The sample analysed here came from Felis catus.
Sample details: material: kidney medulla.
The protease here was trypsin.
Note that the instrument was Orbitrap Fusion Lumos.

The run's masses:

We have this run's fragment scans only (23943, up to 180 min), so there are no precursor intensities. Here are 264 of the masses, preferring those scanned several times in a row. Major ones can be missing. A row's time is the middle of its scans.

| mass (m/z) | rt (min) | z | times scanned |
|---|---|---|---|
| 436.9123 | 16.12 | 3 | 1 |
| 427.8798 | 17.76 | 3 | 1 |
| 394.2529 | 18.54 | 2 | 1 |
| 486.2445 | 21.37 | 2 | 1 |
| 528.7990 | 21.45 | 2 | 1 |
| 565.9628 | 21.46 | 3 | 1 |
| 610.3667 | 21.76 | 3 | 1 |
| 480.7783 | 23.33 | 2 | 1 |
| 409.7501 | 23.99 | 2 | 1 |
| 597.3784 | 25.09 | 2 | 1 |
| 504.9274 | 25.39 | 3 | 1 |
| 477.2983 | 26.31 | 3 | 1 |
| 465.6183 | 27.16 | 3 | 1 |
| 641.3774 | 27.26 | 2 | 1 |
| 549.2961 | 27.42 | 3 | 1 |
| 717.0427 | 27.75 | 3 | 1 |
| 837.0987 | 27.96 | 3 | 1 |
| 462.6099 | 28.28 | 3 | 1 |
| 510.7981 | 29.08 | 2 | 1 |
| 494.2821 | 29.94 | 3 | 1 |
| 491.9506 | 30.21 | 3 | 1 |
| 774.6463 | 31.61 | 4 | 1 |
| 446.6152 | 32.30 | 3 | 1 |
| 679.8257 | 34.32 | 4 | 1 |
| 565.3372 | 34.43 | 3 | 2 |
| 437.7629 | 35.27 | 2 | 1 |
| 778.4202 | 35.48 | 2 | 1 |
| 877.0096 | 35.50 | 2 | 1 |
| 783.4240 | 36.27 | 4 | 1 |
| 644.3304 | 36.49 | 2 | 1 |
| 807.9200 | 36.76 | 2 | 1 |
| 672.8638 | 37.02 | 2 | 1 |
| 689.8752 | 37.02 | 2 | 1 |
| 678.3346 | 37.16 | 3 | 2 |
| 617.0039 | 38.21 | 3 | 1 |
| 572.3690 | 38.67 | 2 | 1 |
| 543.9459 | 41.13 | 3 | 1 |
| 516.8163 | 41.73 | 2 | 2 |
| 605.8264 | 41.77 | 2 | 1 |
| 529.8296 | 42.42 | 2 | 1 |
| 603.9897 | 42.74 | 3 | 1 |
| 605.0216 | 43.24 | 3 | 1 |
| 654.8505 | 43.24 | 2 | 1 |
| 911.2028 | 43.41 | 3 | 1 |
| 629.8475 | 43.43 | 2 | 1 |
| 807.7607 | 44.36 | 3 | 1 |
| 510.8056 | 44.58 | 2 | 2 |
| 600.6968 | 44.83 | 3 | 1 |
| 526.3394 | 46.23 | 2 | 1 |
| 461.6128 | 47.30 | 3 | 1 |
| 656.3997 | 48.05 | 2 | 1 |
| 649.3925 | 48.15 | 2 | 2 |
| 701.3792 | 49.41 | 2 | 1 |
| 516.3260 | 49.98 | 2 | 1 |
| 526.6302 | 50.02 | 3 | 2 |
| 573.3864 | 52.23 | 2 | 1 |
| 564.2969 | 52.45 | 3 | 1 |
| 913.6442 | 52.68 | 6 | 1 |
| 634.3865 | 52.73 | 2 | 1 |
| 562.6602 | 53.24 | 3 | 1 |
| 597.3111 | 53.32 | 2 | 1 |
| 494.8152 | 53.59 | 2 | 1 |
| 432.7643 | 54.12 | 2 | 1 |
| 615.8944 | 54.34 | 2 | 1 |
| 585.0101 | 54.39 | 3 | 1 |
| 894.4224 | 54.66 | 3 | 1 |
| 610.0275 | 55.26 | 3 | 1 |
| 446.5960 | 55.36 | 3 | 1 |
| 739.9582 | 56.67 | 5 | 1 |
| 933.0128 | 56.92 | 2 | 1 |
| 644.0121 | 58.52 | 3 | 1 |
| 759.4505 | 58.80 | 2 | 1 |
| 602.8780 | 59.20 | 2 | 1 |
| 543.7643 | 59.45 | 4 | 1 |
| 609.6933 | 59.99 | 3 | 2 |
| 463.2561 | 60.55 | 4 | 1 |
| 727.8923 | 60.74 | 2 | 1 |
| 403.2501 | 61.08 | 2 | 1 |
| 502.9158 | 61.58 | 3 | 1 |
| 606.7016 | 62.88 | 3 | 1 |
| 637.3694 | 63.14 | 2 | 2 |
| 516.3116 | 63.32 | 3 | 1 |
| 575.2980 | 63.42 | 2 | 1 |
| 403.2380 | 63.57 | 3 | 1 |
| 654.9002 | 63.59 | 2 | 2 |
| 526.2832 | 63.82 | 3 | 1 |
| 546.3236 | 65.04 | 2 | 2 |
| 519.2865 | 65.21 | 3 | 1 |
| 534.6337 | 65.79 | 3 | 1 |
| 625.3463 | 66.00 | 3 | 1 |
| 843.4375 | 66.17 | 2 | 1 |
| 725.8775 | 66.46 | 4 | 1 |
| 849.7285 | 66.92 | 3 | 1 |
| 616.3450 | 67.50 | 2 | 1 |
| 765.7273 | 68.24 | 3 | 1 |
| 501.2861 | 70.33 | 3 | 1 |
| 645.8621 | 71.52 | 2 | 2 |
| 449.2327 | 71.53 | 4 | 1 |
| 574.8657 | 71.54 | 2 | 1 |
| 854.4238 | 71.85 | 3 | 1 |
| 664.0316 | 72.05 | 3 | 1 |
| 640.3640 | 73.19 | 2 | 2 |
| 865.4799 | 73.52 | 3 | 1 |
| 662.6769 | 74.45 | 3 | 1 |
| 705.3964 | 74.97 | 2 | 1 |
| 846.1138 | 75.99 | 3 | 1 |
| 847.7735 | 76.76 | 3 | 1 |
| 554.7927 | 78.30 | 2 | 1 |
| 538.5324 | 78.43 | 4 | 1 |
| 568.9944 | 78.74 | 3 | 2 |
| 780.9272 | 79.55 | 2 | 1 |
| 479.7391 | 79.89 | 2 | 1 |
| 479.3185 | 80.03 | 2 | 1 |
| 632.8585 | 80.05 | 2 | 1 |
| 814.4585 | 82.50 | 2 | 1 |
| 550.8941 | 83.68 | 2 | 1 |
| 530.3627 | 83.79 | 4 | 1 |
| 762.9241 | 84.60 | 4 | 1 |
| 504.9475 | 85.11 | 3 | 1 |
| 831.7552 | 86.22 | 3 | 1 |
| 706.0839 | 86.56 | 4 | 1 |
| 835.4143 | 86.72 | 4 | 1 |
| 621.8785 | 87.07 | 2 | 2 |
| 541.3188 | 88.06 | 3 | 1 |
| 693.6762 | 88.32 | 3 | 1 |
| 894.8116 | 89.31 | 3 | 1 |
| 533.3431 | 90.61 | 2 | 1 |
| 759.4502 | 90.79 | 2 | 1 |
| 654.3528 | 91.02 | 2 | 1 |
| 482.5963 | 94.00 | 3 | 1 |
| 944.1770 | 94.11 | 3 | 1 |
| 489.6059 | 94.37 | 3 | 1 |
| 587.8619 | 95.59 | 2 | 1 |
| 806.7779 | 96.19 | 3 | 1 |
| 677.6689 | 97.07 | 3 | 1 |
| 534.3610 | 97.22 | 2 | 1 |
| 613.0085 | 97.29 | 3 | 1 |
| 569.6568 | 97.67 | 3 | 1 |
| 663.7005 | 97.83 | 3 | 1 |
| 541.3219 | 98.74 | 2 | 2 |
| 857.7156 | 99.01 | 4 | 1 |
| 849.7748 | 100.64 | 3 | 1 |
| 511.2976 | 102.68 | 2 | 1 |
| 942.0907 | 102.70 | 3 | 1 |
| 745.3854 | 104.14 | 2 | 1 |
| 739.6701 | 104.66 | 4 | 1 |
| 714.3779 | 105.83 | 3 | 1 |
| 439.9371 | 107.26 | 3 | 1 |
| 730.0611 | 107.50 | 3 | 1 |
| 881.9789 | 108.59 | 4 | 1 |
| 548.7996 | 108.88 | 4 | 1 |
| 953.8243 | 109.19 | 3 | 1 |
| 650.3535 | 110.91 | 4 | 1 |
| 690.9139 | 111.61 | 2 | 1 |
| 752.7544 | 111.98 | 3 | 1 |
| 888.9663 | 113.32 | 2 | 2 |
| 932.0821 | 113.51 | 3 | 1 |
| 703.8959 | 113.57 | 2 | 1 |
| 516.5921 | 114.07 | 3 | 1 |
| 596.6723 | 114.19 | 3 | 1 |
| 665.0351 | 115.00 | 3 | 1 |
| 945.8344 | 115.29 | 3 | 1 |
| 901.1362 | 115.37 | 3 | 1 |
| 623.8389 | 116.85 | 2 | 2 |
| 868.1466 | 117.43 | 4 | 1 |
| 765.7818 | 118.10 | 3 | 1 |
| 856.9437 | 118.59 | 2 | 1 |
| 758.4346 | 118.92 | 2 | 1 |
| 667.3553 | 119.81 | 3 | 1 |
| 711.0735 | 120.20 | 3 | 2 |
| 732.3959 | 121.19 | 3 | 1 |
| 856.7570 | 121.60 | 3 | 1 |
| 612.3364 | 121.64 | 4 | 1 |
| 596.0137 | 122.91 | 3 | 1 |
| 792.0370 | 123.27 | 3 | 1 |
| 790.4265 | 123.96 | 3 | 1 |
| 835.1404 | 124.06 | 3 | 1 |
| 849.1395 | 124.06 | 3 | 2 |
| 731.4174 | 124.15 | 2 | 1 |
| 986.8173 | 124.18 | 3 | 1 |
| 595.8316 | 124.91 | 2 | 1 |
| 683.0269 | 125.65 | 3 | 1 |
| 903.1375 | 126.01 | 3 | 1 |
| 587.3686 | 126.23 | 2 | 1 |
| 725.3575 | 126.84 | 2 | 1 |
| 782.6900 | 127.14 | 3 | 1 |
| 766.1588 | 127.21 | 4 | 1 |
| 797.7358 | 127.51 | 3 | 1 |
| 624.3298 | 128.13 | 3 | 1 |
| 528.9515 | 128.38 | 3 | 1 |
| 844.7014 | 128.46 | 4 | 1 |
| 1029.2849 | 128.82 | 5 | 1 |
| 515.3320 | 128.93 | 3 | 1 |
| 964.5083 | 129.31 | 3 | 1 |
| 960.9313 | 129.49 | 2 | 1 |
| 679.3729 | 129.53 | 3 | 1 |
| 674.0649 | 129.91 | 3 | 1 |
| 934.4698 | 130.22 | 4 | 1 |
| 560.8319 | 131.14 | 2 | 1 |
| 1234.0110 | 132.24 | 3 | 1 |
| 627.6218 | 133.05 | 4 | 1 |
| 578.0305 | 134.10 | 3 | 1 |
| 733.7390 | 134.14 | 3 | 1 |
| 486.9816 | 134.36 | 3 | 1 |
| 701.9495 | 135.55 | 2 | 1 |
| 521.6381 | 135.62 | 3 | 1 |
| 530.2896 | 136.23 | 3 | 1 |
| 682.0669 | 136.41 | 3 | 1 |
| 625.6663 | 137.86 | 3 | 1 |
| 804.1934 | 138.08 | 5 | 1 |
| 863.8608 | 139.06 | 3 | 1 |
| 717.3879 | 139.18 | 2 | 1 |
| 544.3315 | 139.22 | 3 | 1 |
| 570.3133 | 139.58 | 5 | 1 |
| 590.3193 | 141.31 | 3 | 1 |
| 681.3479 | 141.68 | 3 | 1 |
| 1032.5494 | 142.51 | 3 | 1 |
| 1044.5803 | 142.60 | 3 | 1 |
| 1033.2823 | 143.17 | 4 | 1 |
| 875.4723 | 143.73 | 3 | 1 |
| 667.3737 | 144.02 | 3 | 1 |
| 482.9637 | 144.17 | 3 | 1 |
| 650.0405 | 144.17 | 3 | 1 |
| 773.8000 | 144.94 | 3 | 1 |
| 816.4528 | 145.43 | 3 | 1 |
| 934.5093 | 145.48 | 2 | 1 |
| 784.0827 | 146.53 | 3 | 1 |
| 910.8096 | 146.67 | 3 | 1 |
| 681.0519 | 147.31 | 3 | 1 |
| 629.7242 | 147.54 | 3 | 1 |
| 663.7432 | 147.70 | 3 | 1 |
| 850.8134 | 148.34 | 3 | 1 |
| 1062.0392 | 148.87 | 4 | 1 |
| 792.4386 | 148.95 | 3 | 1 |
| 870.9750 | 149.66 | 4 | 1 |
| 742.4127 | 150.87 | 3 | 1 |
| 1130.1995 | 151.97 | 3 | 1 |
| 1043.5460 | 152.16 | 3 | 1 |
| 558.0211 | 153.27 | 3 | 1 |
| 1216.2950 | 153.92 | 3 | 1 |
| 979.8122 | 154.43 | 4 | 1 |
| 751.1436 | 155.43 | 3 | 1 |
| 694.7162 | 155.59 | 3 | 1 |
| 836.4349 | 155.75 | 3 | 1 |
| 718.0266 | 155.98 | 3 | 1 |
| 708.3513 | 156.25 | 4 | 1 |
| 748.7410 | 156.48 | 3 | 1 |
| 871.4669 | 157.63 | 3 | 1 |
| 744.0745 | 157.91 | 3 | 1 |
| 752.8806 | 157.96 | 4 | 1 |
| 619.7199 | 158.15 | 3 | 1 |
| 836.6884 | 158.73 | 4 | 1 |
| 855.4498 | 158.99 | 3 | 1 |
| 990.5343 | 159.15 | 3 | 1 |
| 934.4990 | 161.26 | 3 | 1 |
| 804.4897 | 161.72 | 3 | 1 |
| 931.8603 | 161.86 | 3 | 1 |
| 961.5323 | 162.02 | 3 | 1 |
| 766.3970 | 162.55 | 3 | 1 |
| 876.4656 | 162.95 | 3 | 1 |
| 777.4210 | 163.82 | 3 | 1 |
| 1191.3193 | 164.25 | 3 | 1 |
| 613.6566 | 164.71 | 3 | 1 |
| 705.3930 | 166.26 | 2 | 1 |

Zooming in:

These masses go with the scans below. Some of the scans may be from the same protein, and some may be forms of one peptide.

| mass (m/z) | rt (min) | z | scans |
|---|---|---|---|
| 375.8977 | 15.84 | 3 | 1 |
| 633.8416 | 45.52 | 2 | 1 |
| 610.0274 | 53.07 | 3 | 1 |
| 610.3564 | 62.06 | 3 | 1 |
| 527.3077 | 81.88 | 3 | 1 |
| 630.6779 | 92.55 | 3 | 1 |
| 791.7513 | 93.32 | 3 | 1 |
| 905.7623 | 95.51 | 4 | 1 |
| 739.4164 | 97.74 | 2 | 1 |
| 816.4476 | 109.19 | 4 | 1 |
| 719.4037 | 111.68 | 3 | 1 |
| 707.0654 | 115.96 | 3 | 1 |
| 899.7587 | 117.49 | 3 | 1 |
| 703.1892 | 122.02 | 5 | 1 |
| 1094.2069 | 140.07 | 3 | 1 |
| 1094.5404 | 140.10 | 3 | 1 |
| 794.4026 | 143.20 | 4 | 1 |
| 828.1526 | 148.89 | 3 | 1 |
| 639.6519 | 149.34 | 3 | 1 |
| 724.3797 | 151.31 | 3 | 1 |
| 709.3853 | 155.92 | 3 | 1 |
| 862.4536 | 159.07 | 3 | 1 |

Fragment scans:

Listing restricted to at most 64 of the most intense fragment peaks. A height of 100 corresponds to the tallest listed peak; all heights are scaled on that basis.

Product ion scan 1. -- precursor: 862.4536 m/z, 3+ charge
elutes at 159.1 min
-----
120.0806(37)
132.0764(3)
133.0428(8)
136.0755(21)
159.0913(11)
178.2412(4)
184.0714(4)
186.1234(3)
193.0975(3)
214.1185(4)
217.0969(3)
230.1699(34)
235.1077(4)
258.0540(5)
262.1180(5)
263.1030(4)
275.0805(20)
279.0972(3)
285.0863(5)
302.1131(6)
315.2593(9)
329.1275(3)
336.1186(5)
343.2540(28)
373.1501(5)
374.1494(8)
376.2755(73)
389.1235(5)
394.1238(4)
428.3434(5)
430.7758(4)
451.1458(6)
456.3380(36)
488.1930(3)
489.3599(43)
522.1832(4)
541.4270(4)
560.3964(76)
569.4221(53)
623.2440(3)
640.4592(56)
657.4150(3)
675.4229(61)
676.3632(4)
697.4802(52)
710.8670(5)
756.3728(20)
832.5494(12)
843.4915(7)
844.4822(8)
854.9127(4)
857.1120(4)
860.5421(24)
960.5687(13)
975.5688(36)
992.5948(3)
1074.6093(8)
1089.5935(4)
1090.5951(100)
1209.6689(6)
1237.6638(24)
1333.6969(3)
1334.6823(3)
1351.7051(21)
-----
Plausible peptides:
1) [+229.1629]-LLLAGYDDFNC[+57.0215]NVWDALK[+229.1629], probability 0.99
From: G protein subunit beta 1 (GNB1, A0ABI8AFL9)
Fragment annotation: 1090.5951 -> b8, 560.3964 -> y3, 376.2755 -> y1, 675.4229 -> y4, 640.4592 -> b4, 569.4221 -> b3, 697.4802 -> b5, 489.3599 -> y2, 120.0806 -> Imm-F, 456.3380 -> b2, 975.5688 -> b7, 230.1699 -> cleaved tag, 343.2540 -> b1, 1237.6638 -> b9, 860.5421 -> b6, 1351.7051 -> b10, 136.0755 -> Imm-Y, 275.0805 -> internal-NC[+57.0215], 960.5687 -> y6, 832.5494 -> a6, 159.0913 -> Imm-W, 315.2593 -> a1, 133.0428 -> Imm-C(cam), 1074.6093 -> y7, 844.4822 -> y5-NH3, 374.1494 -> internal-C[+57.0215]NV, 843.4915 -> y5-H2O, 451.1458 -> internal-GYDD, 1209.6689 -> a9, 302.1131 -> internal-WD, 428.3434 -> a2, 262.1180 -> internal-FN, 389.1235 -> internal-NC[+57.0215]N, 336.1186 -> internal-GYD, 373.1501 -> internal-WDA, 235.1077 -> internal-DF-CO, 214.1185 -> internal-NV, 394.1238 -> internal-YDD, 263.1030 -> internal-DF, 541.4270 -> a3, 1334.6823 -> b10-NH3, 657.4150 -> y4-H2O, 279.0972 -> internal-YD, 1333.6969 -> b10-H2O, 488.1930 -> internal-NC[+57.0215]NV, 186.1234 -> internal-NV-CO

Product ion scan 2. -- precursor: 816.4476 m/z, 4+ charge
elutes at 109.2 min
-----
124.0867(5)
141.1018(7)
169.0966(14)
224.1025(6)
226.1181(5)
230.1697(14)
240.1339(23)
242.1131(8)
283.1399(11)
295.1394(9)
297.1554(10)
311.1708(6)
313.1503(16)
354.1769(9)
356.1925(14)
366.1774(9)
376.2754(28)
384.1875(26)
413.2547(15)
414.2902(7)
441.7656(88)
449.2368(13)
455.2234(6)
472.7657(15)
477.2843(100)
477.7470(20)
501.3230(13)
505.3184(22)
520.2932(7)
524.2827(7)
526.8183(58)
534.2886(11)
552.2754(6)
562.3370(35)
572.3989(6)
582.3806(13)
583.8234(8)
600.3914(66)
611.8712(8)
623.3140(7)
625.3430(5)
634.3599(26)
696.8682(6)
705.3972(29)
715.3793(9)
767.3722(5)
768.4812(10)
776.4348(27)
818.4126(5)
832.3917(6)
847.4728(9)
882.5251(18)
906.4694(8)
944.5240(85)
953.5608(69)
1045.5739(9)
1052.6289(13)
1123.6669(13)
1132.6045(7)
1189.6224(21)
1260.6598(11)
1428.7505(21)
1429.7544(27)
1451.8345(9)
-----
Plausible peptides:
1) [+229.1629]-LASVPAGGAVAVSAAPGSAAPAAGSTPAAAEEK[+229.1629], probability 0.99
From: Large ribosomal subunit protein P2 (RPLP2, A0ABI7W5G5)
Fragment annotation: 944.5240 -> y7, 953.5608 -> b9, 600.3914 -> b4, 705.3972 -> y4, 376.2754 -> y1, 776.4348 -> y5, 1429.7544 -> y13 isotope, 384.1875 -> internal-PGSAA, 634.3599 -> y3, 240.1339 -> internal-AAP, 505.3184 -> y2, 1428.7505 -> y13, 1189.6224 -> y10, 882.5251 -> b8, 313.1503 -> internal-APGS, 472.7657 -> y7++, 169.0966 -> internal-PA, 230.1697 -> cleaved tag, 1123.6669 -> b11, 501.3230 -> b3, 582.3806 -> b4-H2O, 1052.6289 -> b10, 283.1399 -> internal-PAGG, 1260.6598 -> y11, 297.1554 -> internal-AAPG, 768.4812 -> b6, 1451.8345 -> b15, 1045.5739 -> y8, 354.1769 -> internal-PAGGA, 847.4728 -> y6, 242.1131 -> internal-PGS, 906.4694 -> y18++, 141.1018 -> internal-PA-CO, 1132.6045 -> y9, 414.2902 -> b2, 311.1708 -> internal-AAPA, 572.3989 -> a4, 224.1025 -> internal-PGS-H2O, 226.1181 -> internal-PAG

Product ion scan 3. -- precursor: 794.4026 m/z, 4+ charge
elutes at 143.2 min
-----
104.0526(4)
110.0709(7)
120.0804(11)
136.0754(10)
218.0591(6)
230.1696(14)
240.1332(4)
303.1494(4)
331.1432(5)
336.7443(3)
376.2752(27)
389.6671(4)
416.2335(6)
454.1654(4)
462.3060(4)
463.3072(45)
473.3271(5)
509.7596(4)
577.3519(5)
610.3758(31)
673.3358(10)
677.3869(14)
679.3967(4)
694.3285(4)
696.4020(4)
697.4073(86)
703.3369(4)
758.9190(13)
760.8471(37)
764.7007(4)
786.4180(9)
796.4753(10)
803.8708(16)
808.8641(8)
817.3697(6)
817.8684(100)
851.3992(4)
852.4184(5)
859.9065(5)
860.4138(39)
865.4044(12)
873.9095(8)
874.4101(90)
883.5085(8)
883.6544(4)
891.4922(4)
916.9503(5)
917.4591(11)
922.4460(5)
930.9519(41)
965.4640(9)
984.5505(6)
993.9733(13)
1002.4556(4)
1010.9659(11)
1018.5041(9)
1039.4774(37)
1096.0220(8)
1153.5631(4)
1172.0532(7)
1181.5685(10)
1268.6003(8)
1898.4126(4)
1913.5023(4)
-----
Plausible peptides:
1) [+229.1629]-ADQELMTYSHDNIIC[+57.0215]GITSVSFSK[+229.1629], probability 0.99
From: G protein subunit beta 1 (GNB1, A0ABI8AFL9)
Fragment annotation: 817.8684 -> b12++, 874.4101 -> b13++, 697.4073 -> y4, 463.3072 -> y2, 930.9519 -> b14++, 1039.4774 -> b16++, 760.8471 -> b11++, 610.3758 -> y3, 376.2752 -> y1, 230.1696 -> cleaved tag, 865.4044 -> b13-H2O++, 120.0804 -> Imm-F, 917.4591 -> b6, 1010.9659 -> b15++, 796.4753 -> y5, 1181.5685 -> b8, 673.3358 -> b4, 136.0754 -> Imm-Y, 1018.5041 -> b7, 786.4180 -> b5, 1268.6003 -> b9, 1096.0220 -> b17++, 883.5085 -> y6, 808.8641 -> b12-H2O++, 110.0709 -> Imm-H, 218.0591 -> internal-C[+57.0215]G, 416.2335 -> b2, 984.5505 -> y7, 331.1432 -> internal-IC[+57.0215]G, 922.4460 -> b14-NH3++, 703.3369 -> b10++, 104.0526 -> Imm-M, 679.3967 -> y4-H2O, 1002.4556 -> b15-NH3++, 694.3285 -> b10-H2O++, 454.1654 -> internal-SHDN

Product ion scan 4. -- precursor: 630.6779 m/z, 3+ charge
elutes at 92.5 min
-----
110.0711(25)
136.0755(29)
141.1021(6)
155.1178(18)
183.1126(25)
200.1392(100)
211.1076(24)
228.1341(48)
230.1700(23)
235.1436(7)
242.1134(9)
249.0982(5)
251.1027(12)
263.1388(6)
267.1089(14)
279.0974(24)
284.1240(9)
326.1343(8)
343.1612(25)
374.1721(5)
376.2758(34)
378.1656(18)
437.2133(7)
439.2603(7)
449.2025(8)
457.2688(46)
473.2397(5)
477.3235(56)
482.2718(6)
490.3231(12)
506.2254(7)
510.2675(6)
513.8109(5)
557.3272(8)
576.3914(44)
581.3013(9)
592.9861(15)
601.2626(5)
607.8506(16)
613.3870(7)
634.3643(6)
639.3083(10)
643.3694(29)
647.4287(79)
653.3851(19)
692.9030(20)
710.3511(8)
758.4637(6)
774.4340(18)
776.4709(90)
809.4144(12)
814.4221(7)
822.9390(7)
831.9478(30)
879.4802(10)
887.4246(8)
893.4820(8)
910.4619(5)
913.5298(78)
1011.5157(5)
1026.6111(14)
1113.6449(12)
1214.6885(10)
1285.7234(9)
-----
Plausible peptides:
1) NLDYVATSIHEAVTK[+229.1629], probability 0.99
From: Aspartate aminotransferase (GOT1, A0ABI7YEG4)
Fragment annotation: 200.1392 -> a2, 776.4709 -> y5, 647.4287 -> y4, 913.5298 -> y6, 477.3235 -> y2, 228.1341 -> b2, 457.2688 -> y6++, 576.3914 -> y3, 376.2758 -> y1, 831.9478 -> y13++, 136.0755 -> Imm-Y, 643.3694 -> y10++, 343.1612 -> b3, 110.0711 -> Imm-H, 211.1076 -> b2-NH3, 279.0974 -> internal-DY, 230.1700 -> cleaved tag, 692.9030 -> y11++, 774.4340 -> y12++, 378.1656 -> internal-DYV, 607.8506 -> y9++, 267.1089 -> internal-HE, 1026.6111 -> y7, 1113.6449 -> y8, 251.1027 -> internal-DY-CO, 1214.6885 -> y9, 879.4802 -> y14-H2O++, 1285.7234 -> y10, 557.3272 -> y8++, 449.2025 -> internal-DYVA, 326.1343 -> b3-NH3, 235.1436 -> internal-YV-CO, 822.9390 -> y13-H2O++, 506.2254 -> b4, 437.2133 -> internal-HEAV, 634.3643 -> y10-H2O++, 758.4637 -> y5-H2O, 263.1388 -> internal-YV, 249.0982 -> internal-HE-H2O, 513.8109 -> y7++

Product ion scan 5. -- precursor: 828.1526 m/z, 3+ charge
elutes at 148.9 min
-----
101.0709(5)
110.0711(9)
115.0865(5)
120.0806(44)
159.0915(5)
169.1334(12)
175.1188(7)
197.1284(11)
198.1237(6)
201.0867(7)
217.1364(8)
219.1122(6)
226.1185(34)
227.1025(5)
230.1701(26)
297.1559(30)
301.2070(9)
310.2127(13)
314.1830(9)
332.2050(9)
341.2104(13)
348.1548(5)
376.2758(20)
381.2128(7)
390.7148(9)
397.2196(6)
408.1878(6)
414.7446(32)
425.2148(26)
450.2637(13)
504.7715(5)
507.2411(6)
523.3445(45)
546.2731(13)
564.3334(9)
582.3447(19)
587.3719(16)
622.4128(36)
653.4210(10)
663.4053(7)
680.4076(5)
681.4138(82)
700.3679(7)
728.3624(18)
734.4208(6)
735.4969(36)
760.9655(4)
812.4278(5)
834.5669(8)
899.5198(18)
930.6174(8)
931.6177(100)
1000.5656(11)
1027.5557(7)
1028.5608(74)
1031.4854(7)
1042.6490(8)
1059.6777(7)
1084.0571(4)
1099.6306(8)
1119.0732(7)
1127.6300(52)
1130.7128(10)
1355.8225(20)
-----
Plausible peptides:
1) [+229.1629]-APPSVFAEVPQAQPVLVFK[+229.1629], probability 0.99
From: Aspartate aminotransferase (GOT1, A0ABI7YEG4)
Fragment annotation: 931.6177 -> y6, 681.4138 -> b5, 1028.5608 -> b8, 1127.6300 -> b9, 523.3445 -> y2, 120.0806 -> Imm-F, 735.4969 -> y4, 622.4128 -> y3, 226.1185 -> internal-PQ, 297.1559 -> internal-PQA, 230.1701 -> cleaved tag, 425.2148 -> internal-PQAQ, 376.2758 -> y1, 1355.8225 -> y10, 582.3447 -> b4, 899.5198 -> b7, 310.2127 -> internal-PVL, 169.1334 -> internal-VP-CO, 197.1284 -> internal-VP, 1000.5656 -> a8, 653.4210 -> a5, 1130.7128 -> y8, 564.3334 -> b4-H2O, 301.2070 -> b1, 1042.6490 -> y7-NH3, 1099.6306 -> a9, 834.5669 -> y5, 201.0867 -> internal-AE, 381.2128 -> internal-PPSV, 663.4053 -> b5-H2O, 1059.6777 -> y7, 198.1237 -> internal-PQ-CO, 219.1122 -> internal-FA, 348.1548 -> internal-FAE, 101.0709 -> Imm-Q

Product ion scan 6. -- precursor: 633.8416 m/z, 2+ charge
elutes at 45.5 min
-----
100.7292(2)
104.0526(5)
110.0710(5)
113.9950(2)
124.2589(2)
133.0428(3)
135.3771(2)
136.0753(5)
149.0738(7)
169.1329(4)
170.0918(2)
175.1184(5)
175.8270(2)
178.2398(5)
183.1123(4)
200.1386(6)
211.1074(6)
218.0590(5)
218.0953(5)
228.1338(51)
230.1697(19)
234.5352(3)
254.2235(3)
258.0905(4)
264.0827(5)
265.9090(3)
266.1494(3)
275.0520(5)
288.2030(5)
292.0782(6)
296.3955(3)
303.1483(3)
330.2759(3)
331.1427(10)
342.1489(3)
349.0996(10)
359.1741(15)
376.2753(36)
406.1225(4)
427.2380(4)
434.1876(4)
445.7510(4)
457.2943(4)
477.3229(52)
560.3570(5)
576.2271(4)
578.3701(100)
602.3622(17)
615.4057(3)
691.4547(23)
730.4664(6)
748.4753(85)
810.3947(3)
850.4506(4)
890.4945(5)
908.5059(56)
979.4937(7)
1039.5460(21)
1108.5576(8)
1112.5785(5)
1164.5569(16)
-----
Plausible peptides:
1) INMC[+57.0215]GLTTK[+229.1629], probability 0.99
From: Aspartate aminotransferase (GOT1, A0ABI7YEG4)
Fragment annotation: 578.3701 -> y3, 748.4753 -> y5, 908.5059 -> y6, 477.3229 -> y2, 228.1338 -> b2, 376.2753 -> y1, 691.4547 -> y4, 1039.5460 -> y7, 230.1697 -> cleaved tag, 359.1741 -> b3, 331.1427 -> internal-C[+57.0215]GL, 349.0996 -> internal-MC[+57.0215]G, 211.1074 -> b2-NH3, 730.4664 -> y5-H2O, 292.0782 -> internal-MC[+57.0215], 200.1386 -> a2, 104.0526 -> Imm-M, 218.0590 -> internal-C[+57.0215]G, 264.0827 -> internal-MC[+57.0215]-CO, 560.3570 -> y3-H2O, 890.4945 -> y6-H2O, 406.1225 -> internal-NMC[+57.0215], 576.2271 -> b5, 445.7510 -> y6-H2O++, 133.0428 -> Imm-C(cam), 342.1489 -> b3-NH3

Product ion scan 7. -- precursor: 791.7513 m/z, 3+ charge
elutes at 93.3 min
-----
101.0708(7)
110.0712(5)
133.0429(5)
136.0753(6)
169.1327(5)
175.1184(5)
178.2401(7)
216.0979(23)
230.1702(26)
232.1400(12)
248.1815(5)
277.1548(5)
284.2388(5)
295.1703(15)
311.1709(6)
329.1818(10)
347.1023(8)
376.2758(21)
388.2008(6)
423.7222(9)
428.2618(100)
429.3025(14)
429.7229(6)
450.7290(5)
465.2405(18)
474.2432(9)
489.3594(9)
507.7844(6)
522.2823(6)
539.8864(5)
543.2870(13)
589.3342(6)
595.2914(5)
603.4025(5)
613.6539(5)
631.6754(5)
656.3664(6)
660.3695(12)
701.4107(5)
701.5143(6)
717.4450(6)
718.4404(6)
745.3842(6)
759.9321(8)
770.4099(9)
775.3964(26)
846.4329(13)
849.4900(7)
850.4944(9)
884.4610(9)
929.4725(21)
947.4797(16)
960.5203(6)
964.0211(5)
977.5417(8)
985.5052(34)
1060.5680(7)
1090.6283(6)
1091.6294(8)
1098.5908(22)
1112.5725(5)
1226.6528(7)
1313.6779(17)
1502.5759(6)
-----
Plausible peptides:
1) K[+229.1629]AC[+57.0215]ADATLSQITNNIDPVGR, probability 0.99
From: G protein subunit beta 1 (GNB1, A0ABI8AFL9)
Fragment annotation: 428.2618 -> y4, 985.5052 -> y9, 775.3964 -> b5, 230.1702 -> cleaved tag, 216.0979 -> internal-SQ, 1098.5908 -> y10, 929.4725 -> b7-H2O, 465.2405 -> b7-H2O++, 1313.6779 -> y12, 947.4797 -> b7, 295.1703 -> b3++, 429.3025 -> b2, 846.4329 -> b6, 543.2870 -> y5, 232.1400 -> y2, 660.3695 -> b4, 329.1818 -> internal-LSQ, 423.7222 -> b6++, 474.2432 -> b7++, 884.4610 -> y8, 770.4099 -> y7, 347.1023 -> internal-C[+57.0215]AD, 1060.5680 -> b8, 1226.6528 -> y11, 101.0708 -> Imm-Q, 388.2008 -> b5++, 311.1709 -> internal-LSQ-H2O, 589.3342 -> b3, 656.3664 -> y6, 175.1184 -> y1, 133.0429 -> Imm-C(cam)

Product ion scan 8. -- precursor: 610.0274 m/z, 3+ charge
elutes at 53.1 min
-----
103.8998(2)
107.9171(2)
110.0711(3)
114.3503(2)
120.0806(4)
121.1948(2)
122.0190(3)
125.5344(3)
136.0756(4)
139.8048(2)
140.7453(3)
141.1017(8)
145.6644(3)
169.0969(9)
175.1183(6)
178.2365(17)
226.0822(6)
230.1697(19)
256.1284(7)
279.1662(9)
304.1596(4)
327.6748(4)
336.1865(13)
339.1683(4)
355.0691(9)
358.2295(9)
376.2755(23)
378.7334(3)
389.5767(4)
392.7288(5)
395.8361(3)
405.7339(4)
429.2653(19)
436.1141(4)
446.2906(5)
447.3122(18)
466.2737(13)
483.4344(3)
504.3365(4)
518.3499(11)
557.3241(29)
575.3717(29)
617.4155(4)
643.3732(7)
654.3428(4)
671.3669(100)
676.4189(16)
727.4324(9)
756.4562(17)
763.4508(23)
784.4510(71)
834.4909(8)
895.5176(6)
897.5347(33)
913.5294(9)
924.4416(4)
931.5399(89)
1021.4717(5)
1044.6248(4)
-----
Plausible peptides:
1) [+229.1629]-GAAQNIIPASTGAAK[+229.1629], probability 0.99
From: Glyceraldehyde-3-phosphate dehydrogenase (GAPDH, Q9N2D5)
Fragment annotation: 671.3669 -> b5, 931.5399 -> y8, 784.4510 -> b6, 897.5347 -> b7, 557.3241 -> b4, 575.3717 -> y4, 376.2755 -> y1, 763.4508 -> y6, 429.2653 -> b3, 230.1697 -> cleaved tag, 447.3122 -> y2, 756.4562 -> a6, 676.4189 -> y5, 466.2737 -> y8++, 518.3499 -> y3, 169.0969 -> internal-PA, 913.5294 -> y8-H2O, 358.2295 -> b2, 141.1017 -> internal-PA-CO, 834.4909 -> y7, 643.3732 -> a5, 256.1284 -> internal-PAS, 654.3428 -> b5-NH3, 1044.6248 -> y9

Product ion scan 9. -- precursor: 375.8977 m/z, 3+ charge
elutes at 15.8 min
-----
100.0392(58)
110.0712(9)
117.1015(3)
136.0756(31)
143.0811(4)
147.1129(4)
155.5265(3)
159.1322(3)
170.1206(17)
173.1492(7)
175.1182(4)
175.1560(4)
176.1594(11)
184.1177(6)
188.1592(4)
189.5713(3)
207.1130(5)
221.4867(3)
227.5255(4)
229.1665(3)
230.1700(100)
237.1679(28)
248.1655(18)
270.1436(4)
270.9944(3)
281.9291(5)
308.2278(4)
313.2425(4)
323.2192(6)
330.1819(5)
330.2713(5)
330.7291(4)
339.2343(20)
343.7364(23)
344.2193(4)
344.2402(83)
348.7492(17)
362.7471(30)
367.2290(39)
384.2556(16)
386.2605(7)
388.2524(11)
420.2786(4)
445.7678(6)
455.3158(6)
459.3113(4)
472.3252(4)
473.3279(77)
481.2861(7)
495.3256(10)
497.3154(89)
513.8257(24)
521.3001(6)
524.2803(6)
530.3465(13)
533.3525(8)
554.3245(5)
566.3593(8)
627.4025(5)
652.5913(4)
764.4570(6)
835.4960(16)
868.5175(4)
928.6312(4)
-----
Plausible peptides: no peptide assigned

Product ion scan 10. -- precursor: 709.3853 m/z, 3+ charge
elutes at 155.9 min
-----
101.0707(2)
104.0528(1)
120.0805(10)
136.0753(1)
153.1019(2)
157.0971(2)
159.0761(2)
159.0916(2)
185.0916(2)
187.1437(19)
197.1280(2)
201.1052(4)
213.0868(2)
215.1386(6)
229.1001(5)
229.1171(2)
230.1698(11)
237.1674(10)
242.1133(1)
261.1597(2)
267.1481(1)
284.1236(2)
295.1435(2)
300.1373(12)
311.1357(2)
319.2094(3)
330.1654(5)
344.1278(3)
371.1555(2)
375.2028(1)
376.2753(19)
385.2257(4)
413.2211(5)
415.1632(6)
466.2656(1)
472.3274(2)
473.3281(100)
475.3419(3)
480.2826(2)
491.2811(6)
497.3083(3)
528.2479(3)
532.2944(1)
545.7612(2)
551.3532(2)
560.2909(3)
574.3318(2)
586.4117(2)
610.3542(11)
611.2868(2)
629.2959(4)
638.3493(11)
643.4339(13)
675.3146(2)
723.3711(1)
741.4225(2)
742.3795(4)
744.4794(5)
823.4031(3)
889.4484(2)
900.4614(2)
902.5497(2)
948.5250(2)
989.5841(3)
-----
Plausible peptides:
1) TLDPMAIFFTSGTTGLPK[+229.1629], probability 0.99
From: medium-chain acyl-CoA ligase (ACSM1, A0ABI7Z394)
Fragment annotation: 473.3281 -> y2, 187.1437 -> a2, 376.2753 -> y1, 643.4339 -> y4, 300.1373 -> internal-PMA, 230.1698 -> cleaved tag, 120.0805 -> Imm-F, 237.1674 -> y2++, 215.1386 -> b2, 415.1632 -> internal-DPMA, 330.1654 -> b3, 229.1001 -> internal-PM, 413.2211 -> internal-PMAI, 744.4794 -> y5, 742.3795 -> b7, 201.1052 -> internal-PM-CO, 629.2959 -> b6, 344.1278 -> internal-DPM, 989.5841 -> y8, 560.2909 -> internal-PMAIF, 185.0916 -> internal-DP-CO, 586.4117 -> y3, 159.0761 -> internal-GT, 295.1435 -> internal-FF, 889.4484 -> b8, 229.1171 -> internal-LD, 611.2868 -> b6-H2O, 261.1597 -> internal-IF, 902.5497 -> y7, 213.0868 -> internal-DP, 197.1280 -> b2-H2O, 104.0528 -> Imm-M, 267.1481 -> internal-FF-CO

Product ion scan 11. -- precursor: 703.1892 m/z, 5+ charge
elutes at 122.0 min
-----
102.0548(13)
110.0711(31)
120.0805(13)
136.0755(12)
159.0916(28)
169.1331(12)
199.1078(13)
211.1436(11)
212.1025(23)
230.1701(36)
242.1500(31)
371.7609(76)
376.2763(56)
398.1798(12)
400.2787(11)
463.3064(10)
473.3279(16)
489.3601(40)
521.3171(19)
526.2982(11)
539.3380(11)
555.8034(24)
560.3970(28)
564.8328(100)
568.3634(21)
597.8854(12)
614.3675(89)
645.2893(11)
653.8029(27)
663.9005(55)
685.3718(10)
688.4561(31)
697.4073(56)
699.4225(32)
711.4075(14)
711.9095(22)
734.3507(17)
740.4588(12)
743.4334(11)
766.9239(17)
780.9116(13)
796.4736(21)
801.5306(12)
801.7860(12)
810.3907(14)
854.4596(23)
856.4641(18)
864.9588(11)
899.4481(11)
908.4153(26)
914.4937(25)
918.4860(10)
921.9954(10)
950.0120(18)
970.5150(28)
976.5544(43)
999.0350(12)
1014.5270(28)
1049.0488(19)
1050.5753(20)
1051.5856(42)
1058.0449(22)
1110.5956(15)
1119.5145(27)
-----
Plausible peptides:
1) [+229.1629]-IGPAEVENALAEHPAVAESAVVSSPDPIRK[+229.1629], probability 0.98
From: medium-chain acyl-CoA ligase (ACSM1, A0ABI7Z394)
Fragment annotation: 564.8328 -> y8++, 614.3675 -> y9++, 371.7609 -> y4++, 376.2763 -> y1, 697.4073 -> b5, 663.9005 -> y10++, 976.5544 -> y17++, 230.1701 -> cleaved tag, 699.4225 -> y11++, 110.0711 -> Imm-H, 242.1500 -> internal-AVA, 1014.5270 -> b18++, 914.4937 -> b16++, 1058.0449 -> b19++, 568.3634 -> b4, 796.4736 -> b6, 521.3171 -> y7++, 1049.0488 -> b19-H2O++, 950.0120 -> b17++, 1110.5956 -> b9, 780.9116 -> b13++, 102.0548 -> Imm-E, 864.9588 -> b15++, 400.2787 -> b2, 211.1436 -> internal-PI

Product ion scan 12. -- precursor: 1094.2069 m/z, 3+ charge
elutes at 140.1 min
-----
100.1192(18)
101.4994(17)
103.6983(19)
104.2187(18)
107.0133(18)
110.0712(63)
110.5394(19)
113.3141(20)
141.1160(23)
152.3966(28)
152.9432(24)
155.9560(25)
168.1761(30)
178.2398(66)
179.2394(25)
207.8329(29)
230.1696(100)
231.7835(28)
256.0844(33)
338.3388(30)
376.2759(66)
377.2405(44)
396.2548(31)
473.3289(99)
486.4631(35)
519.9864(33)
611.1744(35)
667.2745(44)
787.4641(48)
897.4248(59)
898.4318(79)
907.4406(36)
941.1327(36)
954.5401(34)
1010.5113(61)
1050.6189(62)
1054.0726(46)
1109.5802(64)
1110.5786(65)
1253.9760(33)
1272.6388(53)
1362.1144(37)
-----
Plausible peptides:
1) [+229.1629]-FAGNYDLVYLHC[+57.0215]EVYLC[+57.0215]DTVNEK[+229.1629], probability 0.90
From: Uromodulin (UMOD, A0ABI7Z939)
Fragment annotation: 230.1696 -> cleaved tag, 376.2759 -> y1, 1110.5786 -> b8 isotope, 1109.5802 -> b8, 110.0712 -> Imm-H, 1010.5113 -> b7, 897.4248 -> b6, 1272.6388 -> b9, 377.2405 -> b1

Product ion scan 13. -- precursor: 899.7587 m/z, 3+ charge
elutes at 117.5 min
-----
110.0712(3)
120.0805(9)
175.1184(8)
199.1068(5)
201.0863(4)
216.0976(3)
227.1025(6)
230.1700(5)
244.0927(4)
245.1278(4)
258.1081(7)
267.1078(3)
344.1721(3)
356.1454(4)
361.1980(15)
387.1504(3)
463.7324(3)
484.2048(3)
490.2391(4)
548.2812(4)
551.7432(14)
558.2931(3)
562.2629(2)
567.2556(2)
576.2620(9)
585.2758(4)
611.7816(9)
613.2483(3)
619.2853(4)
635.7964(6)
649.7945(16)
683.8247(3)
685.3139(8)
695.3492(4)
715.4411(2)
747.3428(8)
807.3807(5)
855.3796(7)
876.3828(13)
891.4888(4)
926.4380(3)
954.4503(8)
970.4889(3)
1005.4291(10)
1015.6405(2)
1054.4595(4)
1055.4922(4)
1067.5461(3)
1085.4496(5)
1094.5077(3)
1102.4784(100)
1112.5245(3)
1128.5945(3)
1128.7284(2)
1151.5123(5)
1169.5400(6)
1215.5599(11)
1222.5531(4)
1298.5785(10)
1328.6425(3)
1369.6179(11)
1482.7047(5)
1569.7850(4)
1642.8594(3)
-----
Plausible peptides:
1) FPALEHC[+57.0215]VTGGEALLPEEQEEWR, probability 0.99
From: medium-chain acyl-CoA ligase (ACSM1, A0ABI7Z394)
Fragment annotation: 1102.4784 -> y8, 649.7945 -> b12++, 361.1980 -> y2, 551.7432 -> y8++, 876.3828 -> y6, 1369.6179 -> b13, 1215.5599 -> y9, 1298.5785 -> b12, 1005.4291 -> y7, 576.2620 -> b11-H2O++, 120.0805 -> Imm-F, 685.3139 -> b13++, 175.1184 -> y1, 747.3428 -> y5, 954.4503 -> b8, 855.3796 -> b7, 258.1081 -> internal-EQ, 227.1025 -> internal-PE, 1169.5400 -> b11, 1085.4496 -> y8-NH3, 1482.7047 -> b14, 199.1068 -> internal-PE-CO, 201.0863 -> internal-EA, 585.2758 -> b11++, 356.1454 -> internal-PEE, 548.2812 -> internal-PALEH, 245.1278 -> b2, 1055.4922 -> b9, 490.2391 -> y3, 619.2853 -> y4, 244.0927 -> internal-GGE, 695.3492 -> b6, 484.2048 -> internal-PEEQ, 110.0712 -> Imm-H, 267.1078 -> internal-EH, 216.0976 -> internal-TGG, 1328.6425 -> y10, 613.2483 -> internal-PEEQE, 1112.5245 -> b10, 387.1504 -> internal-EEQ, 344.1721 -> y2-NH3, 1094.5077 -> b10-H2O, 558.2931 -> b5

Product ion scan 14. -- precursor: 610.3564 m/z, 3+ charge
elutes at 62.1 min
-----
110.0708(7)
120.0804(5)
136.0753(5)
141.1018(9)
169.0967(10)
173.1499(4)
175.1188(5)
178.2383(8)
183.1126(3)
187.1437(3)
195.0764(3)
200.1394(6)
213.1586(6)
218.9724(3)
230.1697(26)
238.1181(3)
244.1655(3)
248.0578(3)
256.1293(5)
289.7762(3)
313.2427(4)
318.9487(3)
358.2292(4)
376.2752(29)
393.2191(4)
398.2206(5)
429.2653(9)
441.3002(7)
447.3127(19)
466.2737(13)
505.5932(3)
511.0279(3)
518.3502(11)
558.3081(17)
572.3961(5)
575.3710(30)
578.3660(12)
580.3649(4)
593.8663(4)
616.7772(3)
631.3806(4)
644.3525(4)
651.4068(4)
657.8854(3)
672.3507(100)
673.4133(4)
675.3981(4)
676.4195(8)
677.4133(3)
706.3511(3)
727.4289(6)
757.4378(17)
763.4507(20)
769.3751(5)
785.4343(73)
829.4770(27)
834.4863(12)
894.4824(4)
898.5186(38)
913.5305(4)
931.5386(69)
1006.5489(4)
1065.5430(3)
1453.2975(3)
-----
Relative to scan 8, the neutral mass is about 0.99 Da heavier. The peaks in common include scan 8's y2, y3, y4, y5, y6, y7, y8 and y8++. Moved by the same mass: scan 8's b4 to 558.3081, b5 to 672.3507, b6 to 785.4343, b7 to 898.5186.
Plausible peptides:
1) [+229.1629]-GAAQ[+0.9840]NIIPASTGAAK[+229.1629], probability 0.95
From: Glyceraldehyde-3-phosphate dehydrogenase (GAPDH, Q9N2D5)
Fragment annotation: 672.3507 -> b5, 785.4343 -> b6, 931.5386 -> y8, 898.5186 -> b7, 575.3710 -> y4, 376.2752 -> y1, 230.1697 -> cleaved tag, 763.4507 -> y6, 447.3127 -> y2, 558.3081 -> b4, 757.4378 -> a6, 466.2737 -> y8++, 834.4863 -> y7, 518.3502 -> y3, 169.0967 -> internal-PA, 141.1018 -> internal-PA-CO, 429.2653 -> b3, 676.4195 -> y5, 256.1293 -> internal-PAS, 913.5305 -> y8-H2O, 358.2292 -> b2, 644.3525 -> a5, 238.1181 -> internal-PAS-H2O

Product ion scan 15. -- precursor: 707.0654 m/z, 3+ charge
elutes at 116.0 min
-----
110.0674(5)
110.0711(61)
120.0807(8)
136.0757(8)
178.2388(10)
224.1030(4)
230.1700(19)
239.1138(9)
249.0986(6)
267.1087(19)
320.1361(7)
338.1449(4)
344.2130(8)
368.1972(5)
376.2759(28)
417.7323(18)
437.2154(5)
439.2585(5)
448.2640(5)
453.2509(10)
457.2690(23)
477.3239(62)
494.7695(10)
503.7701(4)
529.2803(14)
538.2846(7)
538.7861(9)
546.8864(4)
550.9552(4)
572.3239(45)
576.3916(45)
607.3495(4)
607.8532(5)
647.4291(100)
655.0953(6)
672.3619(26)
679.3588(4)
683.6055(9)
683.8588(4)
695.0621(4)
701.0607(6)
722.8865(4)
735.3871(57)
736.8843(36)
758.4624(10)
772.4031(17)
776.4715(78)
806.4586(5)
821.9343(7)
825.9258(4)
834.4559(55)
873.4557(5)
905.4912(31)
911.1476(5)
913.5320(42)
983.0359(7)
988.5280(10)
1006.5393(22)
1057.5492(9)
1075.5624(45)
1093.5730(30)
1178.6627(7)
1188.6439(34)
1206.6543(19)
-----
Against scan 4, the neutral mass is about 229.16 Da heavier. The peaks in common include that scan's y1, y2, y3, y4, y5, y6, y6++ and y9++. Shifted by that mass: that scan's b3 to 572.3239, b4 to 735.3871.
Plausible peptides:
1) [+229.1629]-NLDYVATSIHEAVTK[+229.1629], probability 0.99
From: Aspartate aminotransferase (GOT1, A0ABI7YEG4)
Fragment annotation: 647.4291 -> y4, 776.4715 -> y5, 477.3239 -> y2, 110.0711 -> Imm-H, 735.3871 -> b4, 834.4559 -> b5, 572.3239 -> b3, 1075.5624 -> b8-H2O, 576.3916 -> y3, 913.5320 -> y6, 736.8843 -> b11++, 1188.6439 -> b9-H2O, 905.4912 -> b6, 1093.5730 -> b8, 376.2759 -> y1, 672.3619 -> b10++, 457.2690 -> y6++, 1006.5393 -> b7, 267.1087 -> internal-HE, 230.1700 -> cleaved tag, 1206.6543 -> b9, 772.4031 -> b12++, 988.5280 -> b7-H2O, 758.4624 -> y5-H2O, 239.1138 -> internal-HE-CO, 344.2130 -> b1, 136.0757 -> Imm-Y, 1178.6627 -> a9, 320.1361 -> internal-HEA-H2O, 821.9343 -> b13++, 249.0986 -> internal-HE-H2O, 701.0607 -> parent-H2O+++, 448.2640 -> y6-H2O++, 806.4586 -> a5, 607.8532 -> y9++, 437.2154 -> internal-HEAV, 338.1449 -> internal-HEA

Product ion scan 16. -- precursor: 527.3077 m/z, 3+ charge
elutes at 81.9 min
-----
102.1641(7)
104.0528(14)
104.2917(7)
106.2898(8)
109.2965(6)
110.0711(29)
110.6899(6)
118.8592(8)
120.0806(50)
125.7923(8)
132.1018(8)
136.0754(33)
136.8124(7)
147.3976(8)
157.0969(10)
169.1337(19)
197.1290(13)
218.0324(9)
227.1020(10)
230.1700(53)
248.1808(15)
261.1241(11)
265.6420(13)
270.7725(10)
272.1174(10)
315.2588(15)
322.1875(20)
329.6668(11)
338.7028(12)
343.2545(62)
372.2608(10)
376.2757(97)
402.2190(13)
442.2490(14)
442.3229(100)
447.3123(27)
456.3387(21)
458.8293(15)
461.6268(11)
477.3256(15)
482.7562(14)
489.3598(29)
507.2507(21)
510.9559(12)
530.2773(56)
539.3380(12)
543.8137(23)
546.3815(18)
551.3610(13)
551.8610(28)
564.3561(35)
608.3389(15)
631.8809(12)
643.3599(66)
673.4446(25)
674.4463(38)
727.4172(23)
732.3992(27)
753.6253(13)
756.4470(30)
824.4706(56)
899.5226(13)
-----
Plausible peptides:
1) [+229.1629]-GDQLLPYSTK[+229.1629], probability 0.99
From: Transmembrane protein 43 (TMEM43, A0ABI7XBY5)
Fragment annotation: 376.2757 -> y1, 643.3599 -> b4, 530.2773 -> b3, 824.4706 -> y5, 230.1700 -> cleaved tag, 564.3561 -> y3, 136.0754 -> Imm-Y, 756.4470 -> b5, 727.4172 -> y4, 477.3256 -> y2, 402.2190 -> b2

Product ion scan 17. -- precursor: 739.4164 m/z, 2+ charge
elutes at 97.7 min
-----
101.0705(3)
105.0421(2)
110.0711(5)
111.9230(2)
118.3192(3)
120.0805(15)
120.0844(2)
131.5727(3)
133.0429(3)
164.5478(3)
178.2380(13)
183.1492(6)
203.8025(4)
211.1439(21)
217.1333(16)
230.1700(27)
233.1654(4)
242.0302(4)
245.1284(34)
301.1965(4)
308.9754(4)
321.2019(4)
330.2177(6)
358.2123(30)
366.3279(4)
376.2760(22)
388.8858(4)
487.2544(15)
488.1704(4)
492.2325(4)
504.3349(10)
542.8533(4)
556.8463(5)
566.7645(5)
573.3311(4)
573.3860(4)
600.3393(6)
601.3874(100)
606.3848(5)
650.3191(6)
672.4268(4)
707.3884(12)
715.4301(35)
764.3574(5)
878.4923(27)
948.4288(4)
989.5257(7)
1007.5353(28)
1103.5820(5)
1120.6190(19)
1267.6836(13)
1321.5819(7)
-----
Plausible peptides:
1) IPFIEYNPQK[+229.1629], probability 0.99
From: Sulfotransferase (LOC101091113, A0ABI7XJ22)
Fragment annotation: 601.3874 -> y3, 715.4301 -> y4, 245.1284 -> internal-PF, 358.2123 -> b3, 1007.5353 -> y6, 230.1700 -> cleaved tag, 878.4923 -> y5, 376.2760 -> y1, 211.1439 -> b2, 1120.6190 -> y7, 217.1333 -> internal-PF-CO, 120.0805 -> Imm-F, 487.2544 -> internal-PFIE, 1267.6836 -> y8, 504.3349 -> y2, 989.5257 -> y6-H2O, 330.2177 -> a3, 650.3191 -> internal-PFIEY, 183.1492 -> a2, 600.3393 -> b5, 764.3574 -> internal-PFIEYN, 101.0705 -> Imm-Q

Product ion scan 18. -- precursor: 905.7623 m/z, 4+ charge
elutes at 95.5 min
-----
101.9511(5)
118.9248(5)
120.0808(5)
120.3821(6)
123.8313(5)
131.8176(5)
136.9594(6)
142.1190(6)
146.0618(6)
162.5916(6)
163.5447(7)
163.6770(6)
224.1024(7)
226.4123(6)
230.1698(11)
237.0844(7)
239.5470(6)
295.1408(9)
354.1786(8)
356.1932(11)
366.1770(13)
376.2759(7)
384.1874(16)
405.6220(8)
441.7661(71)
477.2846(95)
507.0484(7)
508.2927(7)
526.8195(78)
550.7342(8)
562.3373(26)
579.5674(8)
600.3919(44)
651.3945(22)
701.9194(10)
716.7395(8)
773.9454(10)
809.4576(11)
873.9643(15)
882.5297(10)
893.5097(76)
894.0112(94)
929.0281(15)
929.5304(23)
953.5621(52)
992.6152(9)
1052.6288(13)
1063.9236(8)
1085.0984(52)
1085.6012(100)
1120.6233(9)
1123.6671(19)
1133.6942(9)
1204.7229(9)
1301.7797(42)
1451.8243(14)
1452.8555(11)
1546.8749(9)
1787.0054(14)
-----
Relative to scan 2, the neutral mass is about 357.26 Da heavier. The peaks in common include that scan's b4, b8, b9, b10, b11 and y1. Shifted by that mass, divided by the ion's charge: scan 2's y5 to 1133.6942 (y6 here), y6 to 1204.7229 (y7 here), y7 to 1301.7797 (y8 here), y7++ to 651.3945 (y8++ here), y10 to 1546.8749 (y11 here).
Plausible peptides:
1) [+229.1629]-LASVPAGGAVAVSAAPGSAAPAAGSTPAAAEEK[+229.1629]K[+229.1629], probability 0.90
From: Large ribosomal subunit protein P2 (RPLP2, A0ABI7W5G5)
Fragment annotation: 1085.6012 -> y19++ isotope, 894.0112 -> y14++ isotope, 893.5097 -> y14++, 953.5621 -> b9, 1085.0984 -> y19++, 600.3919 -> b4, 1301.7797 -> y8, 929.5304 -> y15++ isotope, 651.3945 -> y8++, 1123.6671 -> b11, 384.1874 -> internal-PGSAA, 929.0281 -> y15++, 1052.6288 -> b10, 809.4576 -> y12++, 230.1698 -> cleaved tag, 701.9194 -> y9++, 882.5297 -> b8, 773.9454 -> y11++, 1546.8749 -> y11, 1120.6233 -> y20++, 1204.7229 -> y7, 1133.6942 -> y6, 354.1786 -> internal-PAGGA, 376.2759 -> y1

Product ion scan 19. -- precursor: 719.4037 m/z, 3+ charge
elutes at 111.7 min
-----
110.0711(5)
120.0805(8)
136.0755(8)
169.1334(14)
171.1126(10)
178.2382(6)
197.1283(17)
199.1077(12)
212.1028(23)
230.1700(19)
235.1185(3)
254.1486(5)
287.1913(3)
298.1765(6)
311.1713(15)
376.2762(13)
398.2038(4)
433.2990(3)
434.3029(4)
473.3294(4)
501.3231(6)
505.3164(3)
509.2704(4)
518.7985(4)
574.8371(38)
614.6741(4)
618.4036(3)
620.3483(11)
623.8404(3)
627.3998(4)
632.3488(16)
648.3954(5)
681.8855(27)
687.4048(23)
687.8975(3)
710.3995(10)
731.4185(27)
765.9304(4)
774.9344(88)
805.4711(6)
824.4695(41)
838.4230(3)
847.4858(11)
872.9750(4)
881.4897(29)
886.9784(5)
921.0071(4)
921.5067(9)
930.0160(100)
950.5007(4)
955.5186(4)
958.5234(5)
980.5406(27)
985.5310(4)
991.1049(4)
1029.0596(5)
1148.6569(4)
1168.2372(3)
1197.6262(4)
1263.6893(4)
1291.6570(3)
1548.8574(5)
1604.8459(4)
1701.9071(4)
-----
Plausible peptides:
1) VPTPNVSVVDLTC[+57.0215]RLEK[+229.1629], probability 0.99
From: Glyceraldehyde-3-phosphate dehydrogenase (GAPDH, Q9N2D5)
Fragment annotation: 930.0160 -> y14++, 774.9344 -> y11++, 824.4695 -> y12++, 574.8371 -> y7++, 881.4897 -> y13++, 731.4185 -> y10++, 980.5406 -> y15++, 681.8855 -> y9++, 212.1028 -> internal-PN, 230.1700 -> cleaved tag, 197.1283 -> b2, 632.3488 -> y8++, 311.1713 -> internal-PNV, 169.1334 -> a2, 376.2762 -> y1, 199.1077 -> internal-PT, 620.3483 -> y14+++, 171.1126 -> internal-PT-CO, 921.5067 -> y14-NH3++, 298.1765 -> b3, 1029.0596 -> y16++, 1548.8574 -> y11, 921.0071 -> y14-H2O++, 872.9750 -> y13-NH3++, 398.2038 -> internal-PNVS, 1148.6569 -> y7, 509.2704 -> b5, 765.9304 -> y11-H2O++, 1263.6893 -> y8, 618.4036 -> y3, 505.3164 -> y2, 623.8404 -> y8-NH3++

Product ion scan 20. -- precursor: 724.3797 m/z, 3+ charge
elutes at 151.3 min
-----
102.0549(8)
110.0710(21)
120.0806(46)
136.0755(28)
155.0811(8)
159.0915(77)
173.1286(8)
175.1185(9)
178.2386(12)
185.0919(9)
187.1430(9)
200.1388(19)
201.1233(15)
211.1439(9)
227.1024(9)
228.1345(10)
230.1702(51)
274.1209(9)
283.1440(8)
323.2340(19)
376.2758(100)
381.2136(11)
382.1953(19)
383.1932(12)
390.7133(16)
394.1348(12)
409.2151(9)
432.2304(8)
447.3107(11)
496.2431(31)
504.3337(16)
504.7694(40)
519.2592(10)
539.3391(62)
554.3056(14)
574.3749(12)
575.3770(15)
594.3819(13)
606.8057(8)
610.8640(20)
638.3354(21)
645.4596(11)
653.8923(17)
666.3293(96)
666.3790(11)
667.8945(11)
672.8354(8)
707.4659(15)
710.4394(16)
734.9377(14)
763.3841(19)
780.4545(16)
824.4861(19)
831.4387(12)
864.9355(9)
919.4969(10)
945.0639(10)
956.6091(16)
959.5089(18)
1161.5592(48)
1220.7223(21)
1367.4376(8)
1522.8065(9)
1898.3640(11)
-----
Plausible peptides:
1) [+229.1629]-SDSFPPVSDWVWYK[+229.1629], probability 0.99
From: Ig-like domain-containing protein (A0ABI8AEV8)
Fragment annotation: 376.2758 -> y1, 666.3293 -> b4, 159.0915 -> Imm-W, 539.3391 -> y2, 230.1702 -> cleaved tag, 1161.5592 -> b9, 120.0806 -> Imm-F, 496.2431 -> internal-PPVSD, 136.0755 -> Imm-Y, 638.3354 -> a4, 763.3841 -> b5, 824.4861 -> y4, 959.5089 -> b7, 381.2136 -> internal-PPVS, 519.2592 -> b3, 432.2304 -> b2, 606.8057 -> y7++

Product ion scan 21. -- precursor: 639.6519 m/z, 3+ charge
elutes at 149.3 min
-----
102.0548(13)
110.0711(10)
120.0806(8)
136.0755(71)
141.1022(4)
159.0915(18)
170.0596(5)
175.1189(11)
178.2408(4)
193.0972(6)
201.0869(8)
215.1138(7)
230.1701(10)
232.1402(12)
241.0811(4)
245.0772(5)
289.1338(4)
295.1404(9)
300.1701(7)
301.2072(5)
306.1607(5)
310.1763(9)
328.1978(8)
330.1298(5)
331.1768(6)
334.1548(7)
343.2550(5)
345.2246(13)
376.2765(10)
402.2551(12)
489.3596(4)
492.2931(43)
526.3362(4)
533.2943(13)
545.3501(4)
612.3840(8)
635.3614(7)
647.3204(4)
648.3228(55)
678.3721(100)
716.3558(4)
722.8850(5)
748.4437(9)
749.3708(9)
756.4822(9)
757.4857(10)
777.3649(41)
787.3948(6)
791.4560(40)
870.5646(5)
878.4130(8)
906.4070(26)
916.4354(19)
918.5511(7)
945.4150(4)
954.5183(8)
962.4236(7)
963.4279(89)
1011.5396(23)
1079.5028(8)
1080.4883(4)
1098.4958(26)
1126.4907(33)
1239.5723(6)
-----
Plausible peptides:
1) [+229.1629]-ATMDEEGYIWFLGR, probability 0.99
From: medium-chain acyl-CoA ligase (ACSM1, A0ABI7Z394)
Fragment annotation: 678.3721 -> y5, 963.4279 -> b7, 136.0755 -> Imm-Y, 648.3228 -> b4, 492.2931 -> y4, 777.3649 -> b5, 791.4560 -> y6, 1126.4907 -> b8, 1098.4958 -> a8, 906.4070 -> b6, 1011.5396 -> y8, 159.0915 -> Imm-W, 533.2943 -> b3, 345.2246 -> y3, 102.0548 -> Imm-E, 402.2551 -> b2, 232.1402 -> y2, 175.1189 -> y1, 230.1701 -> cleaved tag, 749.3708 -> a5, 120.0806 -> Imm-F, 328.1978 -> y3-NH3, 954.5183 -> y7, 878.4130 -> a6, 215.1138 -> y2-NH3, 300.1701 -> internal-IW, 334.1548 -> internal-WF, 331.1768 -> y5-NH3++, 1239.5723 -> b9, 301.2072 -> b1, 306.1607 -> internal-WF-CO, 245.0772 -> internal-DE, 945.4150 -> b7-H2O

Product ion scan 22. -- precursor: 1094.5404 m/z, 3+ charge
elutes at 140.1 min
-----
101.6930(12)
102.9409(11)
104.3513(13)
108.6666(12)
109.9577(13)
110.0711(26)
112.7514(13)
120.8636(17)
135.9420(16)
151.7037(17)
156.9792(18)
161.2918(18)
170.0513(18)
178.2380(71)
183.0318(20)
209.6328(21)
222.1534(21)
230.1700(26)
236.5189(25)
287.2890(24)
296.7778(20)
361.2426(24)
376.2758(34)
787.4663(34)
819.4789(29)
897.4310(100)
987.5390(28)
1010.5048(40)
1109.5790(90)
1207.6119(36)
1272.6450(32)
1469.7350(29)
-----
Plausible peptides:
1) [+229.1629]-FAGNYDLVYLHC[+57.0215]EVYLC[+57.0215]DTVNEK[+229.1629] with an M+1 precursor, probability 0.90
From: Uromodulin (UMOD, A0ABI7Z939)
Fragment annotation: 897.4310 -> b6, 1109.5790 -> b8, 1010.5048 -> b7, 1207.6119 -> y8, 376.2758 -> y1, 1272.6450 -> b9, 819.4789 -> y5, 1469.7350 -> y10, 230.1700 -> cleaved tag, 110.0711 -> Imm-H

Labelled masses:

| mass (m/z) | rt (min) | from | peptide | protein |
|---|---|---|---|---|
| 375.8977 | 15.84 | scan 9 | unlabelled | - |
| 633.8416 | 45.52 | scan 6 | INMC[+57.0215]GLTTK[+229.1629] | GOT1 |
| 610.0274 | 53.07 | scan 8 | [+229.1629]-GAAQNIIPASTGAAK[+229.1629] | GAPDH |
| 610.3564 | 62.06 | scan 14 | [+229.1629]-GAAQ[+0.9840]NIIPASTGAAK[+229.1629] | GAPDH |
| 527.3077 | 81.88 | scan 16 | [+229.1629]-GDQLLPYSTK[+229.1629] | TMEM43 |
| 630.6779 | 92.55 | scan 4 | NLDYVATSIHEAVTK[+229.1629] | GOT1 |
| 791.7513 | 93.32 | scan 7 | K[+229.1629]AC[+57.0215]ADATLSQITNNIDPVGR | GNB1 |
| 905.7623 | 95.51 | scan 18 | [+229.1629]-LASVPAGGAVAVSAAPGSAAPAAGSTPAAAEEK[+229.1629]K[+229.1629] | RPLP2 |
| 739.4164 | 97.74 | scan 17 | IPFIEYNPQK[+229.1629] | Sulfotransferase (A0ABI7XJ22) |
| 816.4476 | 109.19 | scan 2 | [+229.1629]-LASVPAGGAVAVSAAPGSAAPAAGSTPAAAEEK[+229.1629] | RPLP2 |
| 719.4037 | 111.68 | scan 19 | VPTPNVSVVDLTC[+57.0215]RLEK[+229.1629] | GAPDH |
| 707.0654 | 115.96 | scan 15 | [+229.1629]-NLDYVATSIHEAVTK[+229.1629] | GOT1 |
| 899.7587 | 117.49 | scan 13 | FPALEHC[+57.0215]VTGGEALLPEEQEEWR | ACSM1 |
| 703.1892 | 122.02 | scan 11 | [+229.1629]-IGPAEVENALAEHPAVAESAVVSSPDPIRK[+229.1629] | ACSM1 |
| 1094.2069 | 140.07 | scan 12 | [+229.1629]-FAGNYDLVYLHC[+57.0215]EVYLC[+57.0215]DTVNEK[+229.1629] | UMOD |
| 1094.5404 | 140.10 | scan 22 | [+229.1629]-FAGNYDLVYLHC[+57.0215]EVYLC[+57.0215]DTVNEK[+229.1629] with an M+1 precursor | UMOD |
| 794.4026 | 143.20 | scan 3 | [+229.1629]-ADQELMTYSHDNIIC[+57.0215]GITSVSFSK[+229.1629] | GNB1 |
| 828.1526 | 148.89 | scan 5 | [+229.1629]-APPSVFAEVPQAQPVLVFK[+229.1629] | GOT1 |
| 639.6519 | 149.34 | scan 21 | [+229.1629]-ATMDEEGYIWFLGR | ACSM1 |
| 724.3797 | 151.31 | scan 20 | [+229.1629]-SDSFPPVSDWVWYK[+229.1629] | Ig-like domain-containing protein (A0ABI8AEV8) |
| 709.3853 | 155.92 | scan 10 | TLDPMAIFFTSGTTGLPK[+229.1629] | ACSM1 |
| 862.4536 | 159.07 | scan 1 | [+229.1629]-LLLAGYDDFNC[+57.0215]NVWDALK[+229.1629] | GNB1 |

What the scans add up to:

- Scans 1, 3 and 7: 3 peptides of G protein subunit beta 1 (GNB1, A0ABI8AFL9). These scans cover residues 24-43, 258-281 and 285-302 of its 341 residues.
- Scans 2 and 18: 2 peptides of Large ribosomal subunit protein P2 (RPLP2, A0ABI7W5G5). These scans cover residues 62-95 of its 115 residues.
- Scans 4, 5, 6 and 15: 3 peptides of Aspartate aminotransferase (GOT1, A0ABI7YEG4). These scans cover residues 2-20 and 388-411 of its 413 residues.
- Scans 8, 14 and 19: 2 peptides of Glyceraldehyde-3-phosphate dehydrogenase (GAPDH, Q9N2D5). These scans cover residues 199-213 and 233-249 of its 333 residues.
- Scans 10, 11, 13 and 21: 4 peptides of medium-chain acyl-CoA ligase (ACSM1, A0ABI7Z394). These scans cover residues 217-234, 334-356, 454-467 and 479-508 of its 577 residues.